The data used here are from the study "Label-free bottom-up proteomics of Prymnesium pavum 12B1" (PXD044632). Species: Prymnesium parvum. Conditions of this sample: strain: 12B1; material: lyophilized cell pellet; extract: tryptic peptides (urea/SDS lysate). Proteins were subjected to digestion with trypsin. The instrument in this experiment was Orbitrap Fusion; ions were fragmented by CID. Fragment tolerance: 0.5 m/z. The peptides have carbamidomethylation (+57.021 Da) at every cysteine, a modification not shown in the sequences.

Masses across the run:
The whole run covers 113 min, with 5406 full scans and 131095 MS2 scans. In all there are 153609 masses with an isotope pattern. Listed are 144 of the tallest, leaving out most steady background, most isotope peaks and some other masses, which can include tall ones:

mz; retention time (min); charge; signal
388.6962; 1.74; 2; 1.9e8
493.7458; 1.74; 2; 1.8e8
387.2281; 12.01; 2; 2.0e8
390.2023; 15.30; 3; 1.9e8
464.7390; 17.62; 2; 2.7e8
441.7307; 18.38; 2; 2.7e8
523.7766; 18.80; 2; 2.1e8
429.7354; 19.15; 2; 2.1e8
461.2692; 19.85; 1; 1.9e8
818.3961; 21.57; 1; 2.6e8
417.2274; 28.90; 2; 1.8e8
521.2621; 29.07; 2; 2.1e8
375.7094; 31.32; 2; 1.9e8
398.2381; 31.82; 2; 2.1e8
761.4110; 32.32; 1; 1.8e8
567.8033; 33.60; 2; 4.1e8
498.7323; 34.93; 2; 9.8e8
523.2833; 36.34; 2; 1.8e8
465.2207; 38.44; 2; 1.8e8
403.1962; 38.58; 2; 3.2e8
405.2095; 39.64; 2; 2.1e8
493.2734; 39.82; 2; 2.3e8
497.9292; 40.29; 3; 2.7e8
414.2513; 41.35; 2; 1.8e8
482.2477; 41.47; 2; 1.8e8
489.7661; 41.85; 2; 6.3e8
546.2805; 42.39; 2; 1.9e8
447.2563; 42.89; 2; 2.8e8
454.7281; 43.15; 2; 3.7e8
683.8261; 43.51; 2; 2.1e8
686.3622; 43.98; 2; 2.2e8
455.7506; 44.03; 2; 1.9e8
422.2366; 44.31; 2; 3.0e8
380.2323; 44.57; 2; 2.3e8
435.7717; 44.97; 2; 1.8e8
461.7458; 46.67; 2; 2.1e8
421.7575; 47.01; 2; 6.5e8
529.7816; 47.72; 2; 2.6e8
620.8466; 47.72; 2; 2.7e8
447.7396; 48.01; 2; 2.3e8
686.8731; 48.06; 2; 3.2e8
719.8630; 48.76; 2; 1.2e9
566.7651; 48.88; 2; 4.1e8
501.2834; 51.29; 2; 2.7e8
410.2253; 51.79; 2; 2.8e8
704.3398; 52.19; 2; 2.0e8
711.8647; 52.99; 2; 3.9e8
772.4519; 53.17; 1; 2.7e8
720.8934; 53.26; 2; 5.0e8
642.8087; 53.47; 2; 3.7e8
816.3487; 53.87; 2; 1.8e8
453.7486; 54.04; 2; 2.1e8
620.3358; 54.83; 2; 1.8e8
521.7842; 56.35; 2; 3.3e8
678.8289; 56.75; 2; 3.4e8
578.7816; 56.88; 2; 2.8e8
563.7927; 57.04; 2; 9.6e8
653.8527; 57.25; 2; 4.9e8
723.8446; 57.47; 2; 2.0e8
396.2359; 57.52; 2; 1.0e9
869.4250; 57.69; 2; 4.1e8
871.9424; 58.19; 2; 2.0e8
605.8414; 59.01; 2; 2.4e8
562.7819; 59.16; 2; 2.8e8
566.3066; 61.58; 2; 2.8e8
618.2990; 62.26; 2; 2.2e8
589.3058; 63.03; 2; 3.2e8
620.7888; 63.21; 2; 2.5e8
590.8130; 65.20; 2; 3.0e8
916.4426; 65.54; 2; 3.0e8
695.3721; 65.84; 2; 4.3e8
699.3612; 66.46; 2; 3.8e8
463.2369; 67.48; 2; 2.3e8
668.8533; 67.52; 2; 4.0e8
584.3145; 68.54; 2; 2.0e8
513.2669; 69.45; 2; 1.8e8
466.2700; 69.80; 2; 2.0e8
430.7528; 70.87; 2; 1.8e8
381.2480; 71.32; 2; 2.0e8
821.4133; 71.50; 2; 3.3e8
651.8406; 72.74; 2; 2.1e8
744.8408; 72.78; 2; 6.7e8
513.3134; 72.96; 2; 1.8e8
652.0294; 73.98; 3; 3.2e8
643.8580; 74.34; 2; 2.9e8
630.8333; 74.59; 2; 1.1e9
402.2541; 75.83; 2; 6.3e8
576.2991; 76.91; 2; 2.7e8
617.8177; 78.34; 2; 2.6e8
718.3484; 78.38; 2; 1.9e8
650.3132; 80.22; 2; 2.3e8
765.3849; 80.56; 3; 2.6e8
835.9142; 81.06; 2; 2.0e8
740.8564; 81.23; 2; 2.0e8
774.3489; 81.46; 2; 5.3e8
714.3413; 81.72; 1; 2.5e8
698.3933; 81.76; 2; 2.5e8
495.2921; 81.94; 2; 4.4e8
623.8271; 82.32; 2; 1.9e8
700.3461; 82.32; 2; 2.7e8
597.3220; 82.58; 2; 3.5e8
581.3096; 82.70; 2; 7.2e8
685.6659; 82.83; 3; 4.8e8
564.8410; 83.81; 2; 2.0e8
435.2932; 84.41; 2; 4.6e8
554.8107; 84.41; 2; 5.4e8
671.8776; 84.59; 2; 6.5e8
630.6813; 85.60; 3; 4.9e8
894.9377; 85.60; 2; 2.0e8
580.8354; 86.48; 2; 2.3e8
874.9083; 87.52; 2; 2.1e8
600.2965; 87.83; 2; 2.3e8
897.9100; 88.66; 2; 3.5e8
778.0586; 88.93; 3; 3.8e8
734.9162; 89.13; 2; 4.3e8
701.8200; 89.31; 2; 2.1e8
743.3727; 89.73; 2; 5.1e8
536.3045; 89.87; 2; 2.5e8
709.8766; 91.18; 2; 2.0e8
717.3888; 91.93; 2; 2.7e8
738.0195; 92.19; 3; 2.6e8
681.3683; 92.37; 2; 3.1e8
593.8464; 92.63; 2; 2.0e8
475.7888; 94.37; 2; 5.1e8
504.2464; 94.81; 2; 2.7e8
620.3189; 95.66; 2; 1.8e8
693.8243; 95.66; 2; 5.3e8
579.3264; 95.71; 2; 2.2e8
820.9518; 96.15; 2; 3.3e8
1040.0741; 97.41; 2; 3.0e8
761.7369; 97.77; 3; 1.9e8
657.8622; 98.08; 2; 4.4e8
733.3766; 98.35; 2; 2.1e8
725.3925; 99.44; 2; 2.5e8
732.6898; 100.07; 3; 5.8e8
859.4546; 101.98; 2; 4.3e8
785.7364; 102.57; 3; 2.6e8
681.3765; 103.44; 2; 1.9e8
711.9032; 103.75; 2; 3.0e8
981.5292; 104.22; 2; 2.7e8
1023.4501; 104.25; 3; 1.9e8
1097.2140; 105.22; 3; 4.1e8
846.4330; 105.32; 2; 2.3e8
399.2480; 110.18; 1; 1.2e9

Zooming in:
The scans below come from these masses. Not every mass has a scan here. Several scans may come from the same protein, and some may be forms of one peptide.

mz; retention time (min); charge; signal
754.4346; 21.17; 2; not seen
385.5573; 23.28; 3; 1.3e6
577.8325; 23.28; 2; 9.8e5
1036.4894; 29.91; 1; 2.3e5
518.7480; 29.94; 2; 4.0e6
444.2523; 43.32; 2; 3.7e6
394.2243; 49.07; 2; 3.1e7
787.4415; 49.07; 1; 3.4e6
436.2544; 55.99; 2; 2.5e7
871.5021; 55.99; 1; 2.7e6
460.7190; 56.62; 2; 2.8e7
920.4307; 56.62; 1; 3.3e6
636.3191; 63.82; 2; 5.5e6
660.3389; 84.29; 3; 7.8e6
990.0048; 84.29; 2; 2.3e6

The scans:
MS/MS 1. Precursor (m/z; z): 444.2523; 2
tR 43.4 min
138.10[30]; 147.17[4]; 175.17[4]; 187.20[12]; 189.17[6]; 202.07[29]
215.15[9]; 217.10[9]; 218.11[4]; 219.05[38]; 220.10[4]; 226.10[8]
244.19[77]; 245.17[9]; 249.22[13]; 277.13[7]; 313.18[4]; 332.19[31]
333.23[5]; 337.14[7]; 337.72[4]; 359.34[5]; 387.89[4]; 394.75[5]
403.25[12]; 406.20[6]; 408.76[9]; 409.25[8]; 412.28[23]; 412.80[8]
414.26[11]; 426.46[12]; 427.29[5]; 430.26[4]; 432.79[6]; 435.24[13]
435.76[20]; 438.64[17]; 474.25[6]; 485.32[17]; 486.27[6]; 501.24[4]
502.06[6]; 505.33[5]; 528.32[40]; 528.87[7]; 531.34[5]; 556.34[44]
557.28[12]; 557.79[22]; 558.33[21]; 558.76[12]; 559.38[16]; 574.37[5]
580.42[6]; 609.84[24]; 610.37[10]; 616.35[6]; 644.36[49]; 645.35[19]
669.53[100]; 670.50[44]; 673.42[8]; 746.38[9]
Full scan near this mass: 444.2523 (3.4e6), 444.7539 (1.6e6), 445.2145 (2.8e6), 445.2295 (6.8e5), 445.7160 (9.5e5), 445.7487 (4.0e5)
Sequence: AM[Oxidation]LAAGIPK
Chance of being right: 99%
Source protein: Nucleoside-diphosphate kinase (AB1Y20_013853, A0AB34IGK2)
Annotation: 147.17 is y1; 219.05 is b2; 226.10 is y2-H2O; 244.19 is y2; 332.19 is b3; 403.25 is b4; 408.76 is y8²⁺; 414.26 is y4; 435.24 is precursor-H2O²⁺; 474.25 is b5; 485.32 is y5; 486.27 is y5 13C; 531.34 is b6; 556.34 is y6; 557.28 is y6 13C; 616.35 is a7; 644.36 is b7; 645.35 is b7 13C; 669.53 is y7; 670.50 is y7 13C

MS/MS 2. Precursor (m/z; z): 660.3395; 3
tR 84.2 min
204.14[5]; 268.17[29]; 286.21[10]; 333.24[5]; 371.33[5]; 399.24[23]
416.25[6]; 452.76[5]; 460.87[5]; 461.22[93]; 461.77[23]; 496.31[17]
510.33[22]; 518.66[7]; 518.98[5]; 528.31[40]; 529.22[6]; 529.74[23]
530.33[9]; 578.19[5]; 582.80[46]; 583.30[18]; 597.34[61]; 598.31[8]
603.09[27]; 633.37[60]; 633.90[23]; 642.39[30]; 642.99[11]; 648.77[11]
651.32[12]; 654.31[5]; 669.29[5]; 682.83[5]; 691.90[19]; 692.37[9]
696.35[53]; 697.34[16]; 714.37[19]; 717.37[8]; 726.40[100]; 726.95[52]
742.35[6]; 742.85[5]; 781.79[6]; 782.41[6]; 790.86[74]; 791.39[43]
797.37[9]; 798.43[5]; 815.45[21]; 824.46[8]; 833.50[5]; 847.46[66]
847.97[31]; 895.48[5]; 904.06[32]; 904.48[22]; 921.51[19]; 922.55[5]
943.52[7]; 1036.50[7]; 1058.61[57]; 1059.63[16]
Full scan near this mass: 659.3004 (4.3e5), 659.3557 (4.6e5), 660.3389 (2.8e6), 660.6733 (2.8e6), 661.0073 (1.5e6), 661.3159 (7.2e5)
Sequence: ATILEWTKDPQVTYEGK
Chance of being right: 99%
Source protein: Nucleoside-diphosphate kinase (AB1Y20_013853, A0AB34IGK2)
Annotation: 204.14 is y2; 268.17 is b3-H2O; 286.21 is b3; 333.24 is y3; 399.24 is b4; 461.22 is y8²⁺; 496.31 is y4; 510.33 is b5-H2O; 518.66 is y9²⁺; 528.31 is b5; 529.22 is b5 13C; 529.74 is b9²⁺; 582.80 is y10²⁺; 597.34 is y5; 598.31 is y5 13C; 603.09 is y15³⁺; 633.37 is y11²⁺; 642.39 is b11²⁺; 682.83 is b12-H2O²⁺; 691.90 is b12²⁺; 696.35 is y6; 697.34 is y6 13C; 714.37 is b6; 717.37 is y12-H2O²⁺; 726.40 is y12²⁺; 742.35 is b13²⁺; 790.86 is y13²⁺; 797.37 is b7-H2O; 798.43 is b7-H2O 13C; 815.45 is b7; 824.46 is y7; 847.46 is y14²⁺; 904.06 is y15²⁺; 921.51 is y8; 922.55 is y8 13C; 943.52 is b8; 1036.50 is y9; 1058.61 is b9; 1059.63 is b9 13C

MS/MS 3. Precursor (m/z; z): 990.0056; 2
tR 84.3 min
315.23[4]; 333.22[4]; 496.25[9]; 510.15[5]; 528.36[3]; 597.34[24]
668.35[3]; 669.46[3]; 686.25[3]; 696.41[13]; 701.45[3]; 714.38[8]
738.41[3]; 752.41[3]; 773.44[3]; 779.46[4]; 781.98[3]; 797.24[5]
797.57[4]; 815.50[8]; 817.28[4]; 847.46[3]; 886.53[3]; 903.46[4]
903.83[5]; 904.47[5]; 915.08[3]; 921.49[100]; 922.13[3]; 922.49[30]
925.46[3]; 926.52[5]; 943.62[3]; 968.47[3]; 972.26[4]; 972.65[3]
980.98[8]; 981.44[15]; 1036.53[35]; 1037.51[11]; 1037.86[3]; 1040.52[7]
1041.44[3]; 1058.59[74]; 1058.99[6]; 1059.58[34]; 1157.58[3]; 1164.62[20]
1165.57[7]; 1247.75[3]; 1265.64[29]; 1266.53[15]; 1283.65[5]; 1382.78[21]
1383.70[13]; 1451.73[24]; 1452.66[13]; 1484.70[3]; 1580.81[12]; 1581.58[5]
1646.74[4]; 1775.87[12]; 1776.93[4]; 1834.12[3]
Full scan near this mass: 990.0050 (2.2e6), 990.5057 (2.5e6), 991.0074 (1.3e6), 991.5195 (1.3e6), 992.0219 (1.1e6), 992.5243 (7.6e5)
The same neutral mass as scan 2, in a different charge state and at about the same time. Shared peaks include scan 2's b8, b9, y3, y4, y5, y8, y9 and y14²⁺.
Sequence: ATILEWTKDPQVTYEGK
Chance of being right: 99%
Source protein: Nucleoside-diphosphate kinase (AB1Y20_013853, A0AB34IGK2)
Annotation: 315.23 is y3-H2O; 333.22 is y3; 496.25 is y4; 528.36 is b5; 597.34 is y5; 696.41 is y6 or b6-H2O; 714.38 is b6; 797.57 is b7-H2O; 815.50 is b7; 847.46 is y14²⁺; 903.46 is y8-H2O; 904.47 is y8-NH3; 921.49 is y8; 925.46 is b8-H2O; 926.52 is b8-NH3; 943.62 is b8; 1036.53 is y9; 1037.51 is y9 13C; 1040.52 is b9-H2O; 1041.44 is b9-H2O 13C; 1058.59 is b9; 1164.62 is y10; 1165.57 is y10 13C; 1247.75 is y11-H2O; 1265.64 is y11; 1266.53 is y11 13C; 1283.65 is b11; 1382.78 is b12; 1383.70 is b12 13C; 1451.73 is y12; 1452.66 is y12 13C; 1580.81 is y13; 1646.74 is b14; 1775.87 is b15; 1776.93 is b15 13C

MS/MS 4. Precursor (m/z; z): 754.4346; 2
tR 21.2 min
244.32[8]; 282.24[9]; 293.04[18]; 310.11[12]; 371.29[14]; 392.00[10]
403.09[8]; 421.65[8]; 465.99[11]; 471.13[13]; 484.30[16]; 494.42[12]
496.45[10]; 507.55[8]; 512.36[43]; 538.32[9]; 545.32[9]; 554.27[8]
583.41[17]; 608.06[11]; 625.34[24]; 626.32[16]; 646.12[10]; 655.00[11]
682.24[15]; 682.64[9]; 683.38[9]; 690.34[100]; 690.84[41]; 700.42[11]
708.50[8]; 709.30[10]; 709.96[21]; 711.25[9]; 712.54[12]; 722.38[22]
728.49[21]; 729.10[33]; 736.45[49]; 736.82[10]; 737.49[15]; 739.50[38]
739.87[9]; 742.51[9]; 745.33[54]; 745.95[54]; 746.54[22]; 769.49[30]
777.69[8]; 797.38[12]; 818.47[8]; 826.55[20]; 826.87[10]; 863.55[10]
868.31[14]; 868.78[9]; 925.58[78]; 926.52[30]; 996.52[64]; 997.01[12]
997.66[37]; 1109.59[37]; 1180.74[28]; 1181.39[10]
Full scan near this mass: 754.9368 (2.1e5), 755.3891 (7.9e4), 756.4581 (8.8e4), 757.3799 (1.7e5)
Sequence: KAQAIAGVSGPRPAGK
Chance of being right: 99%
Source protein: Nucleoside-diphosphate kinase (AB1Y20_013853, A0AB34IGK2)
Annotation: 371.29 is a4; 484.30 is a5; 494.42 is b5-H2O; 512.36 is b5; 583.41 is b6; 625.34 is y6; 655.00 is y14²⁺; 690.34 is y15²⁺; 722.38 is b8-NH3; 739.50 is b8; 745.33 is precursor-H2O²⁺; 769.49 is y8; 826.55 is b9; 925.58 is y10; 926.52 is y10 13C; 996.52 is y11; 1109.59 is y12; 1180.74 is y13

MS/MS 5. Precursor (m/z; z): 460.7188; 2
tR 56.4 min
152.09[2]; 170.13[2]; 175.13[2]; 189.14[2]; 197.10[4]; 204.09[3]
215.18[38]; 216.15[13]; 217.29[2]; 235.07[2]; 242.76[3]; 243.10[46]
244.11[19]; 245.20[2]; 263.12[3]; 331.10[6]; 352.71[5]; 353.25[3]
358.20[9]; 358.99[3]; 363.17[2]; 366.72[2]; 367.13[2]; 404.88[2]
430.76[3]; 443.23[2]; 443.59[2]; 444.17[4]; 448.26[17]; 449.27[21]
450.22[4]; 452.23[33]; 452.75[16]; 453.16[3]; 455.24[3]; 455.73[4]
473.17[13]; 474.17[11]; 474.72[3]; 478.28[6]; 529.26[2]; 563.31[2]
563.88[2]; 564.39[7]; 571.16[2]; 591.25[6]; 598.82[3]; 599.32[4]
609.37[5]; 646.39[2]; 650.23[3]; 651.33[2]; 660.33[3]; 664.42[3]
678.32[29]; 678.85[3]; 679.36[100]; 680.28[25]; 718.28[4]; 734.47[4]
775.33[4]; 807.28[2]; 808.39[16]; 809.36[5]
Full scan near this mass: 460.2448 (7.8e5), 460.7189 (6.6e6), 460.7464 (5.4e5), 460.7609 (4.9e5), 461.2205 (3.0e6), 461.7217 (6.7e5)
Sequence: LEDDPFGK
Chance of being right: 99%
Source protein: Nucleoside-diphosphate kinase (AB1Y20_013853, A0AB34IGK2)
Annotation: 204.09 is y2; 215.18 is a2; 243.10 is b2; 358.20 is b3; 448.26 is y4; 455.24 is b4-H2O; 473.17 is b4; 563.31 is y5; 660.33 is y6-H2O; 678.32 is y6; 807.28 is y7

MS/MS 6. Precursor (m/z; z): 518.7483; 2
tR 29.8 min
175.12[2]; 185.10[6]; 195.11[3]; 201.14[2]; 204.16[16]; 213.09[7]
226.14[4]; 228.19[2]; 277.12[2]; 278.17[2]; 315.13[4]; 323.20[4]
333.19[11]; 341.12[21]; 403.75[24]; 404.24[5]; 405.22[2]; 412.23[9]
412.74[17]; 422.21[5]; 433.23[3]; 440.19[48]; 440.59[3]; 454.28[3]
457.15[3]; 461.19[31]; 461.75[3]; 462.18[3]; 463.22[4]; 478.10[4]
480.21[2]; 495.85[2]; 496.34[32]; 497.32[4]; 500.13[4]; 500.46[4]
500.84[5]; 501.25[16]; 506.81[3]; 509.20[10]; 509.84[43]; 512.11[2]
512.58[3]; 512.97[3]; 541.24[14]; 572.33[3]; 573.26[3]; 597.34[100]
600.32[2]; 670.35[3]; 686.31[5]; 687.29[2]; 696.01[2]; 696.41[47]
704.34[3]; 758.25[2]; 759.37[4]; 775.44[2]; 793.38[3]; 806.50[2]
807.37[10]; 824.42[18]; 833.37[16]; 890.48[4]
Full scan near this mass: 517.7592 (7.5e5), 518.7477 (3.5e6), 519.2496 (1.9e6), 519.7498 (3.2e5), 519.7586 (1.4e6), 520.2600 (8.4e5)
Relative to scan 3, this peptide measures about 942.51 Da lighter. Shared peaks include that scan's y3, y4 and y5. Shifted by that mass: scan 3's b11 to 341.12 (b3 here), b12 to 440.19 (b4 here), b14 to 704.34 (b6 here), b15 to 833.37 (b7 here).
Sequence: DPQVTYEGK
Chance of being right: 99%
Source protein: Nucleoside-diphosphate kinase (AB1Y20_013853, A0AB34IGK2)
Annotation: 185.10 is a2; 195.11 is b2-H2O; 204.16 is y2; 213.09 is b2; 315.13 is y3-H2O; 323.20 is b3-H2O; 333.19 is y3; 341.12 is b3; 403.75 is y7-H2O²⁺; 412.23 is a4; 412.74 is y7²⁺; 422.21 is b4-H2O; 440.19 is b4; 461.19 is y8²⁺; 496.34 is y4; 497.32 is y4 13C; 509.84 is precursor-H2O²⁺; 541.24 is b5; 597.34 is y5; 686.31 is b6-H2O; 696.41 is y6; 704.34 is b6; 806.50 is y7-H2O; 807.37 is y7-NH3; 824.42 is y7; 833.37 is b7; 890.48 is b8

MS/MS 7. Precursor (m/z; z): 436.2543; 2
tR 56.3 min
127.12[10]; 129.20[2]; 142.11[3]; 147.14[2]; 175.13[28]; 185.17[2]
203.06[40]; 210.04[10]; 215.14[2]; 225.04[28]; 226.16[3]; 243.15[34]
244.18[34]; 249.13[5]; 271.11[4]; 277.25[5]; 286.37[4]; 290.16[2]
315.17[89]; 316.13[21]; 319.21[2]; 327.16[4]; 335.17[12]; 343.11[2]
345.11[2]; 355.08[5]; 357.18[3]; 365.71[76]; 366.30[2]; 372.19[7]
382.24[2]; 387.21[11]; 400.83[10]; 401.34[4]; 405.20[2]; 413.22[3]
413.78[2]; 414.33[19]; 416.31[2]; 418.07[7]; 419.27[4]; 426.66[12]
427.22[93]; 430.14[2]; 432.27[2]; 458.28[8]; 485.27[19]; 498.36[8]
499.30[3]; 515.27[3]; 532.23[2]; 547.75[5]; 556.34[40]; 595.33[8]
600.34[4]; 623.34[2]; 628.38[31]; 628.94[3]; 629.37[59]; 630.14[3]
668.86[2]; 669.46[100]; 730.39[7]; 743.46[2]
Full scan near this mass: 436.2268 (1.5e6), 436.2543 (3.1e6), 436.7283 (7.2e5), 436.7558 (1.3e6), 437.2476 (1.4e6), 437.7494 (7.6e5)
Against scan 1, this peptide measures about 16.00 Da lighter. Recurring here: that scan's y1, y2, y4, y5, y6 and y7. Shifted by that mass: scan 1's b2 to 203.06, b3 to 316.13, b4 to 387.21, b5 to 458.28, b6 to 515.27.
Sequence: AMLAAGIPK
Chance of being right: 99%
Source protein: Nucleoside-diphosphate kinase (AB1Y20_013853, A0AB34IGK2)
Annotation: 147.14 is y1; 175.13 is a2; 185.17 is b2-H2O; 203.06 is b2; 243.15 is y5²⁺; 244.18 is y2; 316.13 is b3; 335.17 is y7²⁺; 357.18 is y3; 387.21 is b4; 400.83 is y8²⁺; 414.33 is y4; 427.22 is precursor-H2O²⁺; 458.28 is b5; 485.27 is y5; 515.27 is b6; 556.34 is y6; 600.34 is a7; 628.38 is b7; 669.46 is y7

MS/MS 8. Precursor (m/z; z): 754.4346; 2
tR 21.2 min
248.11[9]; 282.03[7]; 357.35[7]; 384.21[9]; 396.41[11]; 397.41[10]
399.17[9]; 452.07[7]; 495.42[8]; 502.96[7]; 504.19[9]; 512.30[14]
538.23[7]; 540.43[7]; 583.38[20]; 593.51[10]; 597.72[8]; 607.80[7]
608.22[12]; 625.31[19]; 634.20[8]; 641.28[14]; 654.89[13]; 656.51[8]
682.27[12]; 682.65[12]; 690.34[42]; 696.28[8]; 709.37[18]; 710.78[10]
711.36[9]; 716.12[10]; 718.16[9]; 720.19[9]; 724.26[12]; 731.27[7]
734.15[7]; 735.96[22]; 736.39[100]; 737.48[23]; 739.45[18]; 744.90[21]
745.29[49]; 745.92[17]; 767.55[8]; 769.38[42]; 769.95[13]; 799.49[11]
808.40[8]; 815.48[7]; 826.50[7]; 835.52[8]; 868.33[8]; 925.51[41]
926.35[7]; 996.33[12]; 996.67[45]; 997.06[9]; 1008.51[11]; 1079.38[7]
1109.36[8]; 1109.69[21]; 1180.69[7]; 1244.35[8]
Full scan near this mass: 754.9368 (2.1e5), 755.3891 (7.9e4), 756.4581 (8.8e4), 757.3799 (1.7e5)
The same precursor as scan 4 and at about the same time. The peaks in common include that scan's y6, y8, y10, y11, y12, y13, y14²⁺ and y15²⁺.
Sequence: KAQAIAGVSGPRPAGK
Chance of being right: 99%
Source protein: Nucleoside-diphosphate kinase (AB1Y20_013853, A0AB34IGK2)
Annotation: 399.17 is b4; 495.42 is b5-NH3; 512.30 is b5; 583.38 is b6; 625.31 is y6; 654.89 is y14²⁺; 682.27 is y7; 690.34 is y15²⁺; 739.45 is b8; 745.29 is precursor-H2O²⁺; 769.38 is y8; 808.40 is b9-H2O; 826.50 is b9; 868.33 is y9; 925.51 is y10; 926.35 is y10 13C; 996.67 is y11; 1109.69 is y12; 1180.69 is y13

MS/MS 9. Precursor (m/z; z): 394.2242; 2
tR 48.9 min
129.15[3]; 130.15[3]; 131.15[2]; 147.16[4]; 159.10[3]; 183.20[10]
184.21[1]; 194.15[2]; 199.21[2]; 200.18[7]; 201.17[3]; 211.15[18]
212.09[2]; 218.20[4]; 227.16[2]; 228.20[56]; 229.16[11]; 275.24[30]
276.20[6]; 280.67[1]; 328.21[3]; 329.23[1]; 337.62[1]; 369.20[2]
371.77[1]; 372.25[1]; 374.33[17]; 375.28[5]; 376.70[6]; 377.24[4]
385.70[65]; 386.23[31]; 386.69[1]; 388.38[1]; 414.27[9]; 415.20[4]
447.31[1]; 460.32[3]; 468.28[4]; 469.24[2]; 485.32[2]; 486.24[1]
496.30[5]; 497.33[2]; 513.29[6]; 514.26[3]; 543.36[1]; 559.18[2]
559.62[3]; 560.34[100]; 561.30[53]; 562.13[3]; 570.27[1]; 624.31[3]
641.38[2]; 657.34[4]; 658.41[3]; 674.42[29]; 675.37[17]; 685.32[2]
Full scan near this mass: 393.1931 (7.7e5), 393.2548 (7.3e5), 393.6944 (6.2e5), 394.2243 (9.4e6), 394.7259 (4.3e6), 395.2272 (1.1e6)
Sequence: LNWVGAK
Chance of being right: 99%
Source protein: Nucleoside-diphosphate kinase (AB1Y20_013853, A0AB34IGK2)
Annotation: 129.15 is y1-H2O; 130.15 is y1-NH3; 147.16 is y1; 159.10 is immonium W; 211.15 is b2-NH3; 218.20 is y2; 228.20 is b2; 275.24 is y3; 374.33 is y4; 375.28 is y4 13C; 385.70 is precursor-H2O²⁺; 386.23 is a3; 414.27 is b3; 485.32 is a4; 496.30 is b4-NH3; 513.29 is b4; 514.26 is b4 13C; 560.34 is y5; 624.31 is b6-NH3; 657.34 is y6-NH3; 674.42 is y6

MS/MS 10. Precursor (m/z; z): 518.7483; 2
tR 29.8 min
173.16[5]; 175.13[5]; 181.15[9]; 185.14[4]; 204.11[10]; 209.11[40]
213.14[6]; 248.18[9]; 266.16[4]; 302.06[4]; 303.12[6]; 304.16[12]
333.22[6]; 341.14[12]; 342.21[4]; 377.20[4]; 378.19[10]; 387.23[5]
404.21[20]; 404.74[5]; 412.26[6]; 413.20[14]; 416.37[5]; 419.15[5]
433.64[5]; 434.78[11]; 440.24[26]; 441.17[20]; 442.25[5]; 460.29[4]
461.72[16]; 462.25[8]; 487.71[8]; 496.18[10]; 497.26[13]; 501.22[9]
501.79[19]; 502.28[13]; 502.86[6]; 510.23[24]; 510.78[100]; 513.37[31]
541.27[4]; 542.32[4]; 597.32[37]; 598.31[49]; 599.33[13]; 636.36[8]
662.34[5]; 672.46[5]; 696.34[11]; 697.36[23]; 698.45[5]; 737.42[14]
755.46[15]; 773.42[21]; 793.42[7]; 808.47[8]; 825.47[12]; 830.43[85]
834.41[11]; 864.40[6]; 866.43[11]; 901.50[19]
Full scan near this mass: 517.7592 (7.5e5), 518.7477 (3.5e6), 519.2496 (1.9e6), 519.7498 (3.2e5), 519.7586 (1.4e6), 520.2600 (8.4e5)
The same precursor as scan 6 and at about the same time. Recurring here: that scan's b3, b4, b5, y2, y3, y4, y5 and y6.
Sequence: DPQVTYEGK
Chance of being right: 99%
Source protein: Nucleoside-diphosphate kinase (AB1Y20_013853, A0AB34IGK2)
Annotation: 185.14 is a2; 204.11 is y2; 213.14 is b2; 333.22 is y3; 341.14 is b3; 412.26 is a4; 440.24 is b4; 496.18 is y4; 541.27 is b5; 597.32 is y5; 696.34 is y6

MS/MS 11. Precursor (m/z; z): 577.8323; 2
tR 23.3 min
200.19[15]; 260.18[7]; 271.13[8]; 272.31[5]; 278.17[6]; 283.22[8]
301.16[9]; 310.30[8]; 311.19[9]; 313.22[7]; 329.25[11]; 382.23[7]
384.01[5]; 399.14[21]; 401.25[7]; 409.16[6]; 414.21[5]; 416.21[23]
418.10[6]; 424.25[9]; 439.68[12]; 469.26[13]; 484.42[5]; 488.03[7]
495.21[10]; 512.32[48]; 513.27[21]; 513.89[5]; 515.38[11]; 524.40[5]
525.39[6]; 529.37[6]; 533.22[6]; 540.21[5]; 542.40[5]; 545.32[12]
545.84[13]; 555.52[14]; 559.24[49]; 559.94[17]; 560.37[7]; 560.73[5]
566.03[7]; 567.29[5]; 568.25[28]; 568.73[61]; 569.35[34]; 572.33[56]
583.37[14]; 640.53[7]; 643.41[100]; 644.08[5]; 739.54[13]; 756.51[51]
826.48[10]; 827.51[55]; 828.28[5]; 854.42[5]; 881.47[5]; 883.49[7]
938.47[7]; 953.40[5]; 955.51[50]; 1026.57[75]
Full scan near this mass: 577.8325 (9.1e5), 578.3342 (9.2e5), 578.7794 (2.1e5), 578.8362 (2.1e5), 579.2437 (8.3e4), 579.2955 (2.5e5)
Relative to scan 4, this peptide measures about 353.20 Da lighter. Shared peaks include that scan's b5, b6, b8 and b9. Shifted by that mass: that scan's y8 to 416.21 (y4 here), y10 to 572.33 (y6 here), y11 to 643.41 (y7 here), y12 to 756.51 (y8 here), y13 to 827.51 (y9 here).
Sequence: KAQAIAGVSGPR
Chance of being right: 99%
Source protein: Nucleoside-diphosphate kinase (AB1Y20_013853, A0AB34IGK2)
Annotation: 200.19 is b2; 310.30 is b3-H2O; 311.19 is b3-NH3 or y3-H2O; 329.25 is y3; 382.23 is b4-NH3; 399.14 is b4 or y4-NH3; 416.21 is y4; 469.26 is y10-H2O²⁺; 484.42 is a5; 495.21 is b5-NH3; 512.32 is b5; 513.27 is b5 13C; 513.89 is y11²⁺; 515.38 is y5; 568.73 is precursor-H2O²⁺; 572.33 is y6; 583.37 is b6; 640.53 is b7; 643.41 is y7; 739.54 is b8; 756.51 is y8; 826.48 is b9; 827.51 is y9; 883.49 is b10; 938.47 is y10-NH3; 955.51 is y10; 1026.57 is y11

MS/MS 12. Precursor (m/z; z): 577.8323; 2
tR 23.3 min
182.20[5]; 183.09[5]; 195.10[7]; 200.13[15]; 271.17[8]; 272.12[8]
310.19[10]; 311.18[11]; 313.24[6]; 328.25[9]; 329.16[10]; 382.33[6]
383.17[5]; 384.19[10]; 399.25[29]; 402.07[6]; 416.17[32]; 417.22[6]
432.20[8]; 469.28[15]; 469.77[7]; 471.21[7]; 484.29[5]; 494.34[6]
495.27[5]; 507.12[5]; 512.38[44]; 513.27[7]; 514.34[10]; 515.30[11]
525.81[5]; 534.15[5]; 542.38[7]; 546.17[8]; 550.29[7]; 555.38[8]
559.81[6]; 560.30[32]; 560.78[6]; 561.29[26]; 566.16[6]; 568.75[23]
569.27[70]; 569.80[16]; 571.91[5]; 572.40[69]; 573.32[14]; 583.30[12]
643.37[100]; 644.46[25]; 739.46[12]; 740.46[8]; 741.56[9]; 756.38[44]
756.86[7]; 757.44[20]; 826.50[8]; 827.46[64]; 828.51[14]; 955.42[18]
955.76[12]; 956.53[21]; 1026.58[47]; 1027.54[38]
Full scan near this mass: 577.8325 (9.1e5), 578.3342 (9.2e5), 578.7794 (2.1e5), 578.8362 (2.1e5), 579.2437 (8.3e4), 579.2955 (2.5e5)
The same precursor as scan 11 and at about the same time. The peaks in common include scan 11's y4, y5, y6, y7, y8, y9, y10 and y11.
Sequence: KAQAIAGVSGPR
Chance of being right: 99%
Source protein: Nucleoside-diphosphate kinase (AB1Y20_013853, A0AB34IGK2)
Annotation: 182.20 is b2-H2O; 200.13 is b2; 310.19 is b3-H2O; 311.18 is b3-NH3 or y3-H2O; 328.25 is b3; 329.16 is y3; 382.33 is b4-NH3; 399.25 is b4; 416.17 is y4; 417.22 is y4 13C; 484.29 is a5; 494.34 is b5-H2O; 512.38 is b5; 513.27 is b5 13C; 515.30 is y5; 569.27 is precursor-H2O²⁺; 572.40 is y6; 573.32 is y6 13C; 583.30 is b6; 643.37 is y7; 644.46 is y7 13C; 739.46 is b8; 756.38 is y8; 826.50 is b9; 827.46 is y9; 828.51 is y9 13C; 955.42 is y10; 1026.58 is y11; 1027.54 is y11 13C

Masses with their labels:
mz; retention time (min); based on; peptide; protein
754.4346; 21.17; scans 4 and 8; KAQAIAGVSGPRPAGK; Nucleoside-diphosphate kinase (A0AB34IGK2)
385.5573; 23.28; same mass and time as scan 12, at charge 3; KAQAIAGVSGPR; Nucleoside-diphosphate kinase (A0AB34IGK2)
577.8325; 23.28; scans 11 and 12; KAQAIAGVSGPR; Nucleoside-diphosphate kinase (A0AB34IGK2)
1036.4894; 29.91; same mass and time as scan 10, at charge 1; DPQVTYEGK; Nucleoside-diphosphate kinase (A0AB34IGK2)
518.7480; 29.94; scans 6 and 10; DPQVTYEGK; Nucleoside-diphosphate kinase (A0AB34IGK2)
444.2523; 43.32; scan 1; AM[Oxidation]LAAGIPK; Nucleoside-diphosphate kinase (A0AB34IGK2)
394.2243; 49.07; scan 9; LNWVGAK; Nucleoside-diphosphate kinase (A0AB34IGK2)
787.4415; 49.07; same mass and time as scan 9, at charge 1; LNWVGAK; Nucleoside-diphosphate kinase (A0AB34IGK2)
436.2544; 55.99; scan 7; AMLAAGIPK; Nucleoside-diphosphate kinase (A0AB34IGK2)
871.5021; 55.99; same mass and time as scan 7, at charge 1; AMLAAGIPK; Nucleoside-diphosphate kinase (A0AB34IGK2)
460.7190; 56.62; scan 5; LEDDPFGK; Nucleoside-diphosphate kinase (A0AB34IGK2)
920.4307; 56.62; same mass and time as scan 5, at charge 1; LEDDPFGK; Nucleoside-diphosphate kinase (A0AB34IGK2)
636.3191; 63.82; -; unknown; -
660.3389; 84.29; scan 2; ATILEWTKDPQVTYEGK; Nucleoside-diphosphate kinase (A0AB34IGK2)
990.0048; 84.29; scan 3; ATILEWTKDPQVTYEGK; Nucleoside-diphosphate kinase (A0AB34IGK2)

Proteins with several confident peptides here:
- Scans 1, 2, 3, 4, 5, 6, 7, 8, 9, 10, 11 and 12: 7 peptides of Nucleoside-diphosphate kinase (AB1Y20_013853, A0AB34IGK2). These scans cover residues 162-202 and 221-236 of its 413 residues.